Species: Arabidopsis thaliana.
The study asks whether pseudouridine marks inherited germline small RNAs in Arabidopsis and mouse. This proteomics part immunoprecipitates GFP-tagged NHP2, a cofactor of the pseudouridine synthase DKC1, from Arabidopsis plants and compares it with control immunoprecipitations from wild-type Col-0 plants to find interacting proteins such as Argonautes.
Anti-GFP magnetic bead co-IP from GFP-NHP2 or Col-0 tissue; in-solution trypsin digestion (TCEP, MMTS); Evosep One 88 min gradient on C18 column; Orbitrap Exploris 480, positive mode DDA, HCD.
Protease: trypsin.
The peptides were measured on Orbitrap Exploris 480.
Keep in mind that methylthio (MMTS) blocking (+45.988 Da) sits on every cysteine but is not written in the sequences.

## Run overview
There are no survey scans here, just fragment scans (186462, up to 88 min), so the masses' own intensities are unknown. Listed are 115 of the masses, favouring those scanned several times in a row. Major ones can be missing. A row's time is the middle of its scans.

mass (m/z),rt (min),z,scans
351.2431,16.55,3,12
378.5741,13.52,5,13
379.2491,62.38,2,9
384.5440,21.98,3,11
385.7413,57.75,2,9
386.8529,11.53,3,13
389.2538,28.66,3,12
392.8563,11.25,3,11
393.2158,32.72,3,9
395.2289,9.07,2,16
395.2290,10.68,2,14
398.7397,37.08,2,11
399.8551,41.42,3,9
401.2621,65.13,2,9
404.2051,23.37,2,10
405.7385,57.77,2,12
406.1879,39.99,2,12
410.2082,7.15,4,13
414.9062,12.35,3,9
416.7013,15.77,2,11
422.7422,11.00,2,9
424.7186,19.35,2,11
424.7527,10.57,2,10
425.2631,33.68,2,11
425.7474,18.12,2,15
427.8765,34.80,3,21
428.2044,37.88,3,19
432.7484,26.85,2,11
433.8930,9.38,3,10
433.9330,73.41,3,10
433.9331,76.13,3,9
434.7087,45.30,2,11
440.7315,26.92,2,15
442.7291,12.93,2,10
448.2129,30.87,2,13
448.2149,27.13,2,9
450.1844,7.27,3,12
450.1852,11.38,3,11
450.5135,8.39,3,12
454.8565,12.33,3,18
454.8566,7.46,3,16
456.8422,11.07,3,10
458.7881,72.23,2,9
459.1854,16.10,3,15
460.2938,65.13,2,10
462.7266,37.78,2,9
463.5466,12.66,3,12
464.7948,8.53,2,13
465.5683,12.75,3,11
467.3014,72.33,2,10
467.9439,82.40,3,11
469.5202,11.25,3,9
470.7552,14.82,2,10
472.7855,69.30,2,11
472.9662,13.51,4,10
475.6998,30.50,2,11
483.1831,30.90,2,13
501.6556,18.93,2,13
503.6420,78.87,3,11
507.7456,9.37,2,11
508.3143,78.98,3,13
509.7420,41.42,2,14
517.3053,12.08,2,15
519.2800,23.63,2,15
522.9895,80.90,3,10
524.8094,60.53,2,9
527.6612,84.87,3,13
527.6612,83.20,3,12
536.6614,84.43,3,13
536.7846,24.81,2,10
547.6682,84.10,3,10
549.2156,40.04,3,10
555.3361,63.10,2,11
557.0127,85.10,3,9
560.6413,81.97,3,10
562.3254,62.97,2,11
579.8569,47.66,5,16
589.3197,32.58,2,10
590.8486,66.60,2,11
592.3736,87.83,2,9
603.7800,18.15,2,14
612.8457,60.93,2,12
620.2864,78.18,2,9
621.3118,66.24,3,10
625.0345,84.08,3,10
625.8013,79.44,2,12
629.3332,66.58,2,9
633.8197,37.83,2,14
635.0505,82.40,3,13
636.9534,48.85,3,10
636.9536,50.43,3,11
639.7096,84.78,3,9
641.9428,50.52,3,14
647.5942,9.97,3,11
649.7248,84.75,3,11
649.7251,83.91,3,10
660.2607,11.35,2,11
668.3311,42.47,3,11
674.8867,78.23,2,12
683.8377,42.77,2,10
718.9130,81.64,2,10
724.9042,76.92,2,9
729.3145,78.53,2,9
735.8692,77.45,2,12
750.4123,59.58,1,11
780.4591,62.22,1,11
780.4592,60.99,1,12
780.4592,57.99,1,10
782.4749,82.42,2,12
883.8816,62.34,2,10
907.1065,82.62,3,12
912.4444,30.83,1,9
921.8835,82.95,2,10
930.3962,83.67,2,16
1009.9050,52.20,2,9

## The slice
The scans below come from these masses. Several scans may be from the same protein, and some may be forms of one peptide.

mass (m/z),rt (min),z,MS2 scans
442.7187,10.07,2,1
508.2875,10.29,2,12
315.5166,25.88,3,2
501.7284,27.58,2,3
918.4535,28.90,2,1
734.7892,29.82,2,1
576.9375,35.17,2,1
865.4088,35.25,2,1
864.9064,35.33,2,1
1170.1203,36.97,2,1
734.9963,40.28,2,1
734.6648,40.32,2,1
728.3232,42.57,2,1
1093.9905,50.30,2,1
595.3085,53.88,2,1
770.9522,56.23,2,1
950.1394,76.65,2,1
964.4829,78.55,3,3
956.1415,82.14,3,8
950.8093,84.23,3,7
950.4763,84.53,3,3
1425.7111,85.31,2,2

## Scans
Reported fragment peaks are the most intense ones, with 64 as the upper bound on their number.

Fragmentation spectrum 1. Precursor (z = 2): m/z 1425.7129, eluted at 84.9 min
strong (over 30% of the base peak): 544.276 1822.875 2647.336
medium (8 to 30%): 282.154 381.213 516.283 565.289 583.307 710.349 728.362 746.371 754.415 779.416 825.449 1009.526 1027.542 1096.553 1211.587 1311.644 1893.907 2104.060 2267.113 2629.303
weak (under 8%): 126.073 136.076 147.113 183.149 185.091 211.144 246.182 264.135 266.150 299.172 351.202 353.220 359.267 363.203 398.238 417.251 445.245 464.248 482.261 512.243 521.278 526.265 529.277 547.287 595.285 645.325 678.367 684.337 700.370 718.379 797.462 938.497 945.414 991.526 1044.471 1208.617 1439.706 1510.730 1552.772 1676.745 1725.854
Marked peaks:
immonium Y	136.076
y1	147.113
int. PL-CO	183.149
b2-H2O	185.091
int. PL	211.144
y2	246.182
y3	359.267
int. PPSV	381.213
int. YPLA	445.245
int. PGSAAQ	512.243
int. PPSVY	544.276
y5	565.289
b6	583.307
y6	678.367
a7	718.379
b7-H2O	728.362
b7	746.371
y7	779.416
b9-H2O	938.497
y9-H2O	991.526
y9	1009.526
b10	1027.542
y10	1096.553
y12	1311.644
y13	1439.706
y14	1510.730
y17	1725.854
y18	1822.875
y19	1893.907
y21	2104.060
y22	2267.113
y26-H2O	2629.303
y26	2647.336
ID: TTPPSVYPLAPGSAAQTNSMVTLGCLVK at M+1
Confidence: high, 99%

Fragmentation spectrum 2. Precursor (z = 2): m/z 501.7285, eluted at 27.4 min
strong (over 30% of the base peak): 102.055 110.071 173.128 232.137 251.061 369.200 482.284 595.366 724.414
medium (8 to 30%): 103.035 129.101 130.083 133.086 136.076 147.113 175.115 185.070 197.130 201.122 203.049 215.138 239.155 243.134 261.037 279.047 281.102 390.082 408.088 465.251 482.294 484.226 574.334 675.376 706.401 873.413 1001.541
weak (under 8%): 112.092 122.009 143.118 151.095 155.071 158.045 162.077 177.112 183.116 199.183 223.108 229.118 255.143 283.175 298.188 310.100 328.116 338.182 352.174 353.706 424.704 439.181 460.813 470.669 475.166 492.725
Marked peaks:
a1	102.055
immonium H	110.071
int. EL-CO	215.138
y2	232.137
int. EL	243.134
b2-H2O	261.037
b2	279.047
y5^2	298.188
y3-NH3	352.174
y6-H2O^2	353.706
y3	369.200
b3-H2O	390.082
b3	408.088
y4-NH3	465.251
y4	482.284
parent-H2O^2	492.725
y5	595.366
y6-H2O	706.401
y6	724.414
y7	873.413
ID: ECELIHGR
Confidence: high, 99%
From: Chlorophyll a-b binding protein CP29.1, chloroplastic (LHCB4.1, Q07473) (or a close relative)

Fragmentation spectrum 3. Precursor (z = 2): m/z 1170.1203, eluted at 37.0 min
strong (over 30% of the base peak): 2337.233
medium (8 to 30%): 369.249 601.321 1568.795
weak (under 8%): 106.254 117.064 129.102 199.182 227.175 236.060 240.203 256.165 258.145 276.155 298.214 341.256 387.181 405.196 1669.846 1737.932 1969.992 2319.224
Marked peaks:
y1-H2O	129.102
a2	199.182
b2	227.175
int. LAA	256.165
y2-H2O	258.145
y2	276.155
b3	298.214
a4	341.256
b4	369.249
y3-H2O	387.181
y3	405.196
y5	601.321
y15	1568.795
y16	1669.846
parent	2337.233
ID: LLAALGETPAAERPASSTPVEEK at M+2
Confidence: fairly high, 90%
From: Eukaryotic translation initiation factor 5B (AT9943_LOCUS5686, A0A7G2E3E1)

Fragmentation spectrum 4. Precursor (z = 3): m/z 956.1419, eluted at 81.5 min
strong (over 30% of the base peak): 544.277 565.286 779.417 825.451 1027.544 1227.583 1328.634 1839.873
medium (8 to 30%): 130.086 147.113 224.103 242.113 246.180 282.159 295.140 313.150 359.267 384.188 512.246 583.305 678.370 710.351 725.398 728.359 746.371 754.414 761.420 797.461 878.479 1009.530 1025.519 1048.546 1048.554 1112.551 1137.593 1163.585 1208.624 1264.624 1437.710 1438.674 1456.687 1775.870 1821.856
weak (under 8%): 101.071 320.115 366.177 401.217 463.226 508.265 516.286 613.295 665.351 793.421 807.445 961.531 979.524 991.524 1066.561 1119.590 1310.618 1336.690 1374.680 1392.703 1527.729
Marked peaks:
immonium Q	101.071
y1-NH3	130.086
y1	147.113
int. PGS-H2O	224.103
int. PGS	242.113
y2	246.180
int. APGS	313.150
y3	359.267
int. PGSAA	384.188
y4	508.265
int. PGSAAQ	512.246
int. PPSVY	544.277
y5	565.286
b6	583.305
y6	678.370
b7-H2O	728.359
b7	746.371
y7	779.417
y8	878.479
b10-H2O	1009.530
y9	1025.519
b10	1027.544
y10-CH4SO	1048.554
y10	1112.551
y11-CH4SO	1163.585
y11	1227.583
y12-CH4SO	1264.624
y12-H2O	1310.618
y12	1328.634
y27-NH3^2	1374.680
b15-H2O	1392.703
y13-H2O	1438.674
y13	1456.687
y14	1527.729
y18-CH4SO	1775.870
y18-H2O	1821.856
y18	1839.873
ID: TTPPSVYPLAPGSAAQTN(+0.98)SM(+15.99)VTLGCLVK
Confidence: high, 99%

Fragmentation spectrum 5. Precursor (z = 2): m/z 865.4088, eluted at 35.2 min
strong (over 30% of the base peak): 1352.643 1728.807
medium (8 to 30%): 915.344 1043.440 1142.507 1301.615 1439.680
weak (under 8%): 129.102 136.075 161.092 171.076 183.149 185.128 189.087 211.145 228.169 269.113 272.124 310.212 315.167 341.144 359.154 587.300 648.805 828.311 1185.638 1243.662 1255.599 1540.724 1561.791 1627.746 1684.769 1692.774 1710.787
Marked peaks:
a2	161.092
b2-H2O	171.076
int. PI-CO	183.149
b2	189.087
int. PI	211.145
int. VK	228.169
b3-H2O	272.124
int. PIV	310.212
b4-H2O	359.154
b6	587.300
y6	828.311
y7	915.344
y8	1043.440
y9	1142.507
y10	1255.599
y11	1352.643
y12	1439.680
y13	1540.724
b14	1561.791
y14	1627.746
parent	1728.807
ID: TSTSPIVKSFNRNEC at M+1
Confidence: high, 99%

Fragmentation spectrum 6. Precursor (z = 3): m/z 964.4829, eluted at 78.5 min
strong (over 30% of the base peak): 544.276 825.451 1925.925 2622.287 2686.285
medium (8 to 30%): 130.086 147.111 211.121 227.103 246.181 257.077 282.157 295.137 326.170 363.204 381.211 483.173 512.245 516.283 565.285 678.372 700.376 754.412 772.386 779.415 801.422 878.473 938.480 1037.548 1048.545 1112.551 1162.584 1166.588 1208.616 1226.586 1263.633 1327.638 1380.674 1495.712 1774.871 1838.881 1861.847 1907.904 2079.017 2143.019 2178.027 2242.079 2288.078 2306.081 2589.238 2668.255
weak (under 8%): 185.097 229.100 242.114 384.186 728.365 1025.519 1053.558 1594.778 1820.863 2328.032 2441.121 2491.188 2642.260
Relative to scan 4, this peptide measures about 25.02 Da heavier. The peaks in common include scan 4's y1, y2, y5, y6, y7, y8, y9 and y10.
Marked peaks:
y1-NH3	130.086
y1	147.111
int. PGS	242.114
y2	246.181
b3	326.170
y7-H2O^2	381.211
int. PGSAA	384.186
int. PGSAAQ	512.245
int. PPSVY	544.276
y5	565.285
y6	678.372
y13^2	728.365
b7	772.386
y7	779.415
y8	878.473
y9	1025.519
b10	1053.558
y10	1112.551
y11	1226.586
y12	1327.638
y18-CH4SO	1774.871
y18-H2O	1820.863
y18	1838.881
ID: (+26.02)-TTPPSVYPLAPGSAAQTNSM(+15.99)VTLGCLVK
Confidence: medium, 80%

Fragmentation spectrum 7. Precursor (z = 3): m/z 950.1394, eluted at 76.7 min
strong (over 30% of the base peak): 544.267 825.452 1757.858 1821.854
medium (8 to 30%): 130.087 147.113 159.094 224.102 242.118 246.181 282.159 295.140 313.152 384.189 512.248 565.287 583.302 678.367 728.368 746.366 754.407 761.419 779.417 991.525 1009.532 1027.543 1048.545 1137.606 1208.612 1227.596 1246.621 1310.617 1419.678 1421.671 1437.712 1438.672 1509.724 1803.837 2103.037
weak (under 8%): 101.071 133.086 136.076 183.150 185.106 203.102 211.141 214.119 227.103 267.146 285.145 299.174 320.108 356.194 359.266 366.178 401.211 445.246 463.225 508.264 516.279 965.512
Relative to scan 4, this peptide measures about 18.01 Da lighter. Shared peaks include that scan's b10, y1, y2, y3, y4, y5, y6 and y7. Shifted by that mass: that scan's y12 to 1310.617, y13 to 1438.672, y14 to 1509.724, y18 to 1821.854.
Marked peaks:
immonium Q	101.071
y1-NH3	130.087
immonium Y	136.076
y1	147.113
b2	203.102
y2	246.181
int. APGS	313.152
int. LGC	320.108
y3	359.266
int. PGSAA	384.189
int. YPLA	445.246
y4	508.264
int. PGSAAQ	512.248
y5	565.287
b6	583.302
y6	678.367
b7-H2O	728.368
b7	746.366
y7	779.417
b10-H2O	1009.532
b10	1027.543
y12-CH4SO	1246.621
y12	1310.617
y13	1438.672
y14	1509.724
y18-CH4SO	1757.858
y18-H2O	1803.837
y18	1821.854
y21	2103.037
ID: TTPPSVYPLAPGSAAQTN(-17.03)SM(+15.99)VTLGCLVK
Confidence: medium, 70%

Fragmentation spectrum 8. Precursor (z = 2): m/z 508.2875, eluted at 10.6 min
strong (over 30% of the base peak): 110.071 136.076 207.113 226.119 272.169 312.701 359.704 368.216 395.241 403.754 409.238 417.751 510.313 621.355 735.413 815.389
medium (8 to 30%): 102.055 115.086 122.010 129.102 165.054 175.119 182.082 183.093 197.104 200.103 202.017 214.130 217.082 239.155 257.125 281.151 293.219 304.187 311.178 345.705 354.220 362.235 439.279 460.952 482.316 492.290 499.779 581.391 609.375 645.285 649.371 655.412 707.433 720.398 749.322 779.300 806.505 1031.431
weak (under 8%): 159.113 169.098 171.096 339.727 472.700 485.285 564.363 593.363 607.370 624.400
Marked peaks:
immonium Y	136.076
y1	182.082
b2-NH3	197.104
b2	214.130
y2	281.151
b6^2	304.187
b3	311.178
b7-NH3^2	359.704
b7^2	368.216
b8-NH3^2	409.238
b8^2	417.751
b4	439.279
a5	482.316
parent-NH3^2	499.779
b5	510.313
b6	607.370
a7	707.433
b7	735.413
ID: GRPKAPQVY
Confidence: high, 99%

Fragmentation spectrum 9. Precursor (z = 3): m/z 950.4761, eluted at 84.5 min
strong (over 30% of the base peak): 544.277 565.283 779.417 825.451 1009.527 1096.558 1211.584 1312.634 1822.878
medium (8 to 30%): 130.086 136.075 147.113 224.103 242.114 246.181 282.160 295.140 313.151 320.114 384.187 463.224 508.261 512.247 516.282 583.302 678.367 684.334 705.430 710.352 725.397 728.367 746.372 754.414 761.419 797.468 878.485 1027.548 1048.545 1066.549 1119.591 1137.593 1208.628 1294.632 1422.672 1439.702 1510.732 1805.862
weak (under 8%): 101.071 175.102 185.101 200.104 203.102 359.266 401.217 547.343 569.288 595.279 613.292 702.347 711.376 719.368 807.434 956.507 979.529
Compared with scan 4, the neutral mass is about 17.00 Da lighter. Shared peaks include scan 4's y1, y2, y3, y4, y5, y6, y7 and y8. Moved by the same mass: that scan's y13 to 1439.702, y14 to 1510.732, y18 to 1822.878.
Marked peaks:
immonium Q	101.071
y1-NH3	130.086
immonium Y	136.075
y1	147.113
int. AQ	200.104
b2	203.102
int. PGS-H2O	224.103
int. PGS	242.114
y2	246.181
int. APGS	313.151
y3	359.266
int. PGSAA	384.187
y4	508.261
int. PGSAAQ	512.247
int. PPSVY	544.277
y5	565.283
b6	583.302
y6	678.367
b7-H2O	728.367
b7	746.372
y7	779.417
y8	878.485
b9	956.507
y9	1009.527
b10	1027.548
y10	1096.558
y12-NH3	1294.632
y13-NH3	1422.672
y13	1439.702
y14	1510.732
y18-NH3	1805.862
y18	1822.878
ID: TTPPSVYPLAPGSAAQTNSMVTLGCLVK
Confidence: high, 99%

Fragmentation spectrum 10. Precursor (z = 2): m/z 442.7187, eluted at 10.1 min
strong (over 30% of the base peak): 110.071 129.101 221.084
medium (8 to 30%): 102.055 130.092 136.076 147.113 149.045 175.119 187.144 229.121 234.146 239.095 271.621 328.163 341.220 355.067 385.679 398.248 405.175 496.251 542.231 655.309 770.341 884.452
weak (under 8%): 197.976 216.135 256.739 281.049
Marked peaks:
immonium H	110.071
y1	175.119
b2	229.121
y4^2	271.621
y5^2	328.163
y6^2	385.679
y3	405.175
y4	542.231
y5	655.309
y6	770.341
ID: LDLHDDR at M+1
Confidence: high, 98%
From: Heavy metal-associated isoprenylated plant protein 39 (HIPP39, O03982)

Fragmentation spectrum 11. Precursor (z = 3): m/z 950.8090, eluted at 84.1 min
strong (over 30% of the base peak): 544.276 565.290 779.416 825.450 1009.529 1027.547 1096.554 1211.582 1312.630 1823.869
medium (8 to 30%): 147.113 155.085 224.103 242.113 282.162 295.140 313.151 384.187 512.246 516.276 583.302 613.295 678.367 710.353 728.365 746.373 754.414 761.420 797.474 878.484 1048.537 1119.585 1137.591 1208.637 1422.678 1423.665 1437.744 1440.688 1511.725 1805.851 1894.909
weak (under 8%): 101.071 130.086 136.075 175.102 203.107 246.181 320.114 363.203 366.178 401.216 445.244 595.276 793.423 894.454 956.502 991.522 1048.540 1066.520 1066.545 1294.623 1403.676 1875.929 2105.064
Compared with scan 9, the neutral mass is about 1.00 Da heavier. Recurring here: scan 9's b10, y1, y2, y6, y7, y8, y9 and y10. Shifted by that mass: scan 9's y13 to 1440.688, y14 to 1511.725, y18 to 1823.869.
Marked peaks:
immonium Q	101.071
y1-NH3	130.086
immonium Y	136.075
y1	147.113
int. PGS-H2O	224.103
int. PGS	242.113
y2	246.181
int. APGS	313.151
int. PGSAA	384.187
int. YPLA	445.244
int. PGSAAQ	512.246
int. PPSVY	544.276
b6	583.302
y6	678.367
b7-H2O	728.365
b7	746.373
y7	779.416
y8	878.484
b9	956.502
y9-H2O	991.522
y9	1009.529
b10	1027.547
y10	1096.554
y11	1211.582
y12-H2O	1294.623
y12	1312.630
y13-H2O	1422.678
y13-NH3	1423.665
y13	1440.688
y14	1511.725
y18-H2O	1805.851
y18	1823.869
y19	1894.909
ID: TTPPSVYPLAPGSAAQTN(+0.98)SMVTLGCLVK
Confidence: high, 99%

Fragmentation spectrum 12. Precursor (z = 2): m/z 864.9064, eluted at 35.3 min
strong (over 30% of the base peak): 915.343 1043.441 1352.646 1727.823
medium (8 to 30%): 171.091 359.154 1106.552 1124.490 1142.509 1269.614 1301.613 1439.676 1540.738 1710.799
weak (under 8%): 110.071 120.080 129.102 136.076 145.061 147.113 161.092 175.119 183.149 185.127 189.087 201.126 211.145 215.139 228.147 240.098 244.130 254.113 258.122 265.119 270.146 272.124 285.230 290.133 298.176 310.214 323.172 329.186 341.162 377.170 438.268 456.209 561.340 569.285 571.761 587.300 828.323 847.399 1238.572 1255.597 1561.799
Marked peaks:
immonium F	120.080
a2	161.092
int. PI-CO	183.149
b2	189.087
int. PI	211.145
b3-H2O	272.124
b3	290.133
int. SPI	298.176
int. PIV	310.214
b4-H2O	359.154
b4	377.170
b5-H2O	456.209
b6-H2O	569.285
y9^2	571.761
b6	587.300
y6	828.323
y7	915.343
y8	1043.441
y9-H2O	1124.490
y9	1142.509
y10-NH3	1238.572
y10	1255.597
y11	1352.646
y12	1439.676
y13	1540.738
b14	1561.799
ID: TSTSPIVKSFNRNEC
Confidence: high, 99%

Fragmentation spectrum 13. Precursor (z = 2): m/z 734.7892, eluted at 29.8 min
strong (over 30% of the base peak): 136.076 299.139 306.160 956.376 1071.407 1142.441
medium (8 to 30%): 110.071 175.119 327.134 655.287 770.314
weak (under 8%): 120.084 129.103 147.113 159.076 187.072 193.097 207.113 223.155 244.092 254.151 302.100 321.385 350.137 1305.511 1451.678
Marked peaks:
immonium Y	136.076
int. AD-CO	159.076
y1	175.119
int. AD	187.072
int. ADG	244.092
a2	299.139
int. DGE	302.100
y2	306.160
b2	327.134
int. YAD	350.137
y5	655.287
y6	770.314
y8	956.376
y9	1071.407
y10	1142.441
y11	1305.511
ID: YYADGEDAYDMR
Confidence: high, 99%
From: N-terminal acetyltransferase A complex catalytic subunit NAA10 (NAA10, Q9FKI4)

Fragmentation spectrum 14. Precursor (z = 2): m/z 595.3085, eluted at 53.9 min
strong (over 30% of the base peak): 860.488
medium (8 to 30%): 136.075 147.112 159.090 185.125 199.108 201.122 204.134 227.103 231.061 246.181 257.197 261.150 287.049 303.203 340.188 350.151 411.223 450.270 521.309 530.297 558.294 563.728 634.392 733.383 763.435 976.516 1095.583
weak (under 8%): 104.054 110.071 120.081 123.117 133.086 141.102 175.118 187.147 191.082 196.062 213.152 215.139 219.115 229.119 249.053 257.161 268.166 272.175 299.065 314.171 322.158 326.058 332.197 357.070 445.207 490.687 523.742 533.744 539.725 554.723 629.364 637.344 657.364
Marked peaks:
immonium F	120.081
y1	147.112
y2	204.134
b2	231.061
y3	303.203
int. EIA	314.171
int. IAF	332.197
int. PEI	340.188
int. PEIA	411.223
y4	450.270
y5	521.309
int. PEIAF	558.294
y6	634.392
int. PEIAFV	657.364
y7	763.435
y8	860.488
ID: DDVPEIAFVGK
Confidence: high, 99%
From: Eukaryotic translation initiation factor 5B (AT9943_LOCUS5686, A0A7G2E3E1)

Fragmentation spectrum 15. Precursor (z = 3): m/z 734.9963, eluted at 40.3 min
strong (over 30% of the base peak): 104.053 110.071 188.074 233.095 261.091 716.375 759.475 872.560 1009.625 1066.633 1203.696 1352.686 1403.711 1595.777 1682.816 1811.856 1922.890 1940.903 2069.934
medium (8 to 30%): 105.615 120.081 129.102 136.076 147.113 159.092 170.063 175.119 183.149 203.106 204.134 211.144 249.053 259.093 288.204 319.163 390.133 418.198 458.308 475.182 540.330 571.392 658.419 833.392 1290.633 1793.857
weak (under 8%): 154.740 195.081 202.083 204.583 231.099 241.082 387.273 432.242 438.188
Marked peaks:
immonium M	104.053
immonium H	110.071
y1	175.119
int. SN	202.083
int. EE-CO	231.099
a2	233.095
int. EE-H2O	241.082
int. EE	259.093
b2	261.091
y2	288.204
y3	387.273
b3	390.133
y4	458.308
y5	571.392
y6	658.419
y7	759.475
y15-NH3^2	833.392
y8	872.560
y9	1009.625
y10	1066.633
y11	1203.696
y12	1352.686
y14	1595.777
y15	1682.816
y16-H2O	1793.857
y16	1811.856
y17-H2O	1922.890
y17	1940.903
y18	2069.934
ID: MEEESNECHGHITSLAVLR at M+2
Confidence: fairly high, 90%
Competing matches: MEEESN(+0.98)ECHGHITSLAVLR at M+1 - very low, 5%
From: N-terminal acetyltransferase A complex catalytic subunit NAA10 (NAA10, Q9FKI4)

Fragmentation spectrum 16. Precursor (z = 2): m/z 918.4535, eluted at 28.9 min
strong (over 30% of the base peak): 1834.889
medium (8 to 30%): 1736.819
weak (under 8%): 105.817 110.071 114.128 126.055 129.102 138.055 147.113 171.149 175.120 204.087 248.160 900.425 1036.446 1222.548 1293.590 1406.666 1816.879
Marked peaks:
y1-H2O	129.102
y1	147.113
y2	248.160
y10	1036.446
y12	1222.548
y13	1293.590
y14	1406.666
ID: KGGSVLASVGDDSVADETK at M+1
Confidence: fairly high, 90%
From: Eukaryotic translation initiation factor 5B (AT9943_LOCUS5686, A0A7G2E3E1)

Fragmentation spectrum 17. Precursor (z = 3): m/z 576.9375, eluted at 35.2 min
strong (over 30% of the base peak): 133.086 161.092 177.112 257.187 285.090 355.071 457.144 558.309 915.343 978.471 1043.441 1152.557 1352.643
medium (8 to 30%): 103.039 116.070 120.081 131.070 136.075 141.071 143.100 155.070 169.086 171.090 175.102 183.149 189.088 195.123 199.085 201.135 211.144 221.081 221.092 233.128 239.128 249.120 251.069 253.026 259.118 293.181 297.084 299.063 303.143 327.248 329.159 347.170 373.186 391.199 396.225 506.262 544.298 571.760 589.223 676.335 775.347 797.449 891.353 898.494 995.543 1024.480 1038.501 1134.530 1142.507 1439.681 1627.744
The same neutral mass as scan 12, in a different charge state and at about the same time. The peaks in common include that scan's b2, y7, y8, y9, y9^2, y11 and y12.
Marked peaks:
immonium F	120.081
a2	161.092
b2	189.088
y9^2	571.760
b8-NH3	797.449
y7	915.343
y8	1043.441
y9	1142.507
y11	1352.643
y12	1439.681
y14	1627.744
ID: TSTSPIVKSFNRNEC
Confidence: high, 98%

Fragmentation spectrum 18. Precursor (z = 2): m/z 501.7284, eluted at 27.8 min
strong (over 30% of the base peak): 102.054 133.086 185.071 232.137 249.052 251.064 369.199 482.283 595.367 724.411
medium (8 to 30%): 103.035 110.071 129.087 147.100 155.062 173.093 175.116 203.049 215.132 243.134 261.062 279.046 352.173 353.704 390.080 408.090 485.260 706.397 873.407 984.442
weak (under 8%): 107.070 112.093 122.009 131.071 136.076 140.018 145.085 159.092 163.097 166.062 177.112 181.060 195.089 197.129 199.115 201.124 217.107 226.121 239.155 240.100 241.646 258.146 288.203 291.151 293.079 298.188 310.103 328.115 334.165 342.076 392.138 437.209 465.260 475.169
Same precursor as scan 2 and at about the same time. Shared peaks include scan 2's b3, y2, y3, y4, y5, y5^2, y6 and y7.
Marked peaks:
a1	102.054
immonium H	110.071
y1	175.116
int. HG	195.089
y2	232.137
y4^2	241.646
int. EL	243.134
b2	279.046
y5^2	298.188
y3-NH3	352.173
y6-H2O^2	353.704
y3	369.199
b3-H2O	390.080
b3	408.090
y7^2	437.209
y4-NH3	465.260
y4	482.283
y5	595.367
y6-H2O	706.397
y6	724.411
y7	873.407
ID: ECELIHGR
Confidence: high, 99%
From: Chlorophyll a-b binding protein CP29.1, chloroplastic (LHCB4.1, Q07473) (or a close relative)

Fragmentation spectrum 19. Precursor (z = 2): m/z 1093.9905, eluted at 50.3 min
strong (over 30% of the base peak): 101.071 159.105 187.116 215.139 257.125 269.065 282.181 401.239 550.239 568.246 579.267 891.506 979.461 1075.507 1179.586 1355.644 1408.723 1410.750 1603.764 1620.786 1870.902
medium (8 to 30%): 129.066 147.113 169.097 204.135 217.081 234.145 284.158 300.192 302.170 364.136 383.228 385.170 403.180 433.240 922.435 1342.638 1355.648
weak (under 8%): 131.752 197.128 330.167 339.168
Marked peaks:
a2	101.071
b2	129.066
y1	147.113
y2	234.145
b3	257.125
int. ELS	330.167
y5	579.267
y8	922.435
y9	979.461
y10-NH3	1075.507
y11	1179.586
y12	1342.638
ID: GAQIDDDEYSIGTELSEESK at M+1
Confidence: fairly high, 90%
From: Eukaryotic translation initiation factor 5B (AT9943_LOCUS5686, A0A7G2E3E1)

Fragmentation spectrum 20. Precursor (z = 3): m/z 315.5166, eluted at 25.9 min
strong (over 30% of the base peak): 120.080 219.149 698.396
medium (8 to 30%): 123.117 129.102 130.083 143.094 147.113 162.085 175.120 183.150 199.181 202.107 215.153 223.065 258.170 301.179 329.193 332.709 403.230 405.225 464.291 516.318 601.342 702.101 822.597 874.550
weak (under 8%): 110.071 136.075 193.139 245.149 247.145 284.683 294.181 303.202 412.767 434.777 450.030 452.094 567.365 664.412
Marked peaks:
immonium H	110.071
immonium F	120.080
y1-H2O	129.102
y1	147.113
a2	219.149
b2	247.145
y2	294.181
y5^2	301.179
int. VPHA	405.225
y4	464.291
y5	601.342
y6	698.396
ID: FVPHAVFK
Confidence: high, 99%
From: Pre-mRNA-processing-splicing factor 8A (PRP8A, Q9SSD2) (or a close relative)

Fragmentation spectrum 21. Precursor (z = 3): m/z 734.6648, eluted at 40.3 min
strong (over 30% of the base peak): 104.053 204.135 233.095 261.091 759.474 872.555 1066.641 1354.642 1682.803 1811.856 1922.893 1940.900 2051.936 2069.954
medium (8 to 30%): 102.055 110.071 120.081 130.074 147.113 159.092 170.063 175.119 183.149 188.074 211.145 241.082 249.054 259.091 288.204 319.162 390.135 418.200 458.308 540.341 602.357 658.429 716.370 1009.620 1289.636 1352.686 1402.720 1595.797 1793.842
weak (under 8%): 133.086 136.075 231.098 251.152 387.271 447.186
Marked peaks:
immonium E	102.055
immonium M	104.053
immonium H	110.071
y1	175.119
int. EE-CO	231.098
a2	233.095
int. EE-H2O	241.082
int. HI	251.152
int. EE	259.091
b2	261.091
y2	288.204
y3	387.271
b3	390.135
y4	458.308
y11^2	602.357
y6	658.429
y7	759.474
y8	872.555
y9	1009.620
y10	1066.641
y12	1352.686
y14	1595.797
y15	1682.803
y16-H2O	1793.842
y16	1811.856
y17-H2O	1922.893
y17	1940.900
y18-H2O	2051.936
y18	2069.954
ID: MEEESNECHGHITSLAVLR at M+1
Confidence: high, 99%
From: N-terminal acetyltransferase A complex catalytic subunit NAA10 (NAA10, Q9FKI4)

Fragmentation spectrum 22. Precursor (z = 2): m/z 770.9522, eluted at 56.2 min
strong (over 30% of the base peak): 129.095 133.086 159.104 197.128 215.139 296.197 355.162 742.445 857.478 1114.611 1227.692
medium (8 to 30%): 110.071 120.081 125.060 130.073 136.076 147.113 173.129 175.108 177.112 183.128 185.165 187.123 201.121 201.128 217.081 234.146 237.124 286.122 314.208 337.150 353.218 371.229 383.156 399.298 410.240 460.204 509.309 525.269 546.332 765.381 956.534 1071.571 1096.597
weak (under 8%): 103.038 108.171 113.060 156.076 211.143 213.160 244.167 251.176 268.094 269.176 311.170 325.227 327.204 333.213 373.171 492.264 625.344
Marked peaks:
y1	147.113
int. VI-CO	185.165
b2-H2O	197.128
int. VI	213.160
b2	215.139
y2	234.146
b3-H2O	296.197
int. PVN	311.170
b3	314.208
y3	333.213
int. TVIG	371.229
int. GTVD	373.171
int. PVNV	410.240
int. PVNVV	509.309
y5	546.332
y7	742.445
y8	857.478
y9	956.534
y11-H2O	1096.597
y11	1114.611
y12	1227.692
ID: LTVIGTVDPVNVVSK
Confidence: high, 99%
From: Heavy metal-associated isoprenylated plant protein 39 (HIPP39, O03982)

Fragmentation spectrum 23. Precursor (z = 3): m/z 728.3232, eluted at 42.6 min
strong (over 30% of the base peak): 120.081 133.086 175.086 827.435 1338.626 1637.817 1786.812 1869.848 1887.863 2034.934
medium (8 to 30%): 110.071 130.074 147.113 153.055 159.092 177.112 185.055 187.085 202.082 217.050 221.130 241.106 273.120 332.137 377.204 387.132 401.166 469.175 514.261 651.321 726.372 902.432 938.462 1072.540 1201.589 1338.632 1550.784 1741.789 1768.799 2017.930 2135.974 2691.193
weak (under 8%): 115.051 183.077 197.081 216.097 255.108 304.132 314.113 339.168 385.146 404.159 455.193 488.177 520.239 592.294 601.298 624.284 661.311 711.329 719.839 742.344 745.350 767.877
Marked peaks: none made
ID: no confident match

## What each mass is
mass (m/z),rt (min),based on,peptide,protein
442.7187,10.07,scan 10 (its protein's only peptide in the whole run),LDLHDDR at M+1,HIPP39 (rests on one peptide)
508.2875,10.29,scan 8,GRPKAPQVY,-
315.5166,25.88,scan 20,FVPHAVFK,PRP8A (or a close relative)
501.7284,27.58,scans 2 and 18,ECELIHGR,LHCB4.1 (or a close relative)
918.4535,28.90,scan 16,KGGSVLASVGDDSVADETK at M+1,Eukaryotic translation initiation factor 5B (A0A7G2E3E1)
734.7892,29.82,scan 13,YYADGEDAYDMR,NAA10
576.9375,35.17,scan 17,TSTSPIVKSFNRNEC,-
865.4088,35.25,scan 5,TSTSPIVKSFNRNEC at M+1,-
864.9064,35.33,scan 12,TSTSPIVKSFNRNEC,-
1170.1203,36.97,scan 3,LLAALGETPAAERPASSTPVEEK at M+2,Eukaryotic translation initiation factor 5B (A0A7G2E3E1)
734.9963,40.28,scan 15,MEEESNECHGHITSLAVLR at M+2,NAA10
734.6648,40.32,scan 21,MEEESNECHGHITSLAVLR at M+1,NAA10
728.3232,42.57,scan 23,unlabelled,-
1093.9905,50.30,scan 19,GAQIDDDEYSIGTELSEESK at M+1,Eukaryotic translation initiation factor 5B (A0A7G2E3E1)
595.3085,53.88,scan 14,DDVPEIAFVGK,Eukaryotic translation initiation factor 5B (A0A7G2E3E1)
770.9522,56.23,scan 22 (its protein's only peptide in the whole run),LTVIGTVDPVNVVSK,HIPP39 (rests on one peptide)
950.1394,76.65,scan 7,TTPPSVYPLAPGSAAQTN(-17.03)SM(+15.99)VTLGCLVK (uncertain),-
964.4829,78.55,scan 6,(+26.02)-TTPPSVYPLAPGSAAQTNSM(+15.99)VTLGCLVK (uncertain),-
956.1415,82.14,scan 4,TTPPSVYPLAPGSAAQTN(+0.98)SM(+15.99)VTLGCLVK,-
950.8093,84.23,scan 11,TTPPSVYPLAPGSAAQTN(+0.98)SMVTLGCLVK,-
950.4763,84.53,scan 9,TTPPSVYPLAPGSAAQTNSMVTLGCLVK,-
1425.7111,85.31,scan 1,TTPPSVYPLAPGSAAQTNSMVTLGCLVK at M+1,-

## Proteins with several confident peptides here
- Scans 3, 14, 16 and 19: 4 peptides of Eukaryotic translation initiation factor 5B (AT9943_LOCUS5686, A0A7G2E3E1). These scans cover residues 32-51, 93-103, 251-269 and 306-328 of its 1311 residues.
- Scans 10 and 22: 2 peptides of Heavy metal-associated isoprenylated plant protein 39 (HIPP39, O03982). These scans cover residues 8-14 and 41-55 of its 177 residues.
- Scans 13, 15 and 21: 2 peptides of N-terminal acetyltransferase A complex catalytic subunit NAA10 (NAA10, Q9FKI4). These scans cover residues 61-79 and 137-148 of its 192 residues.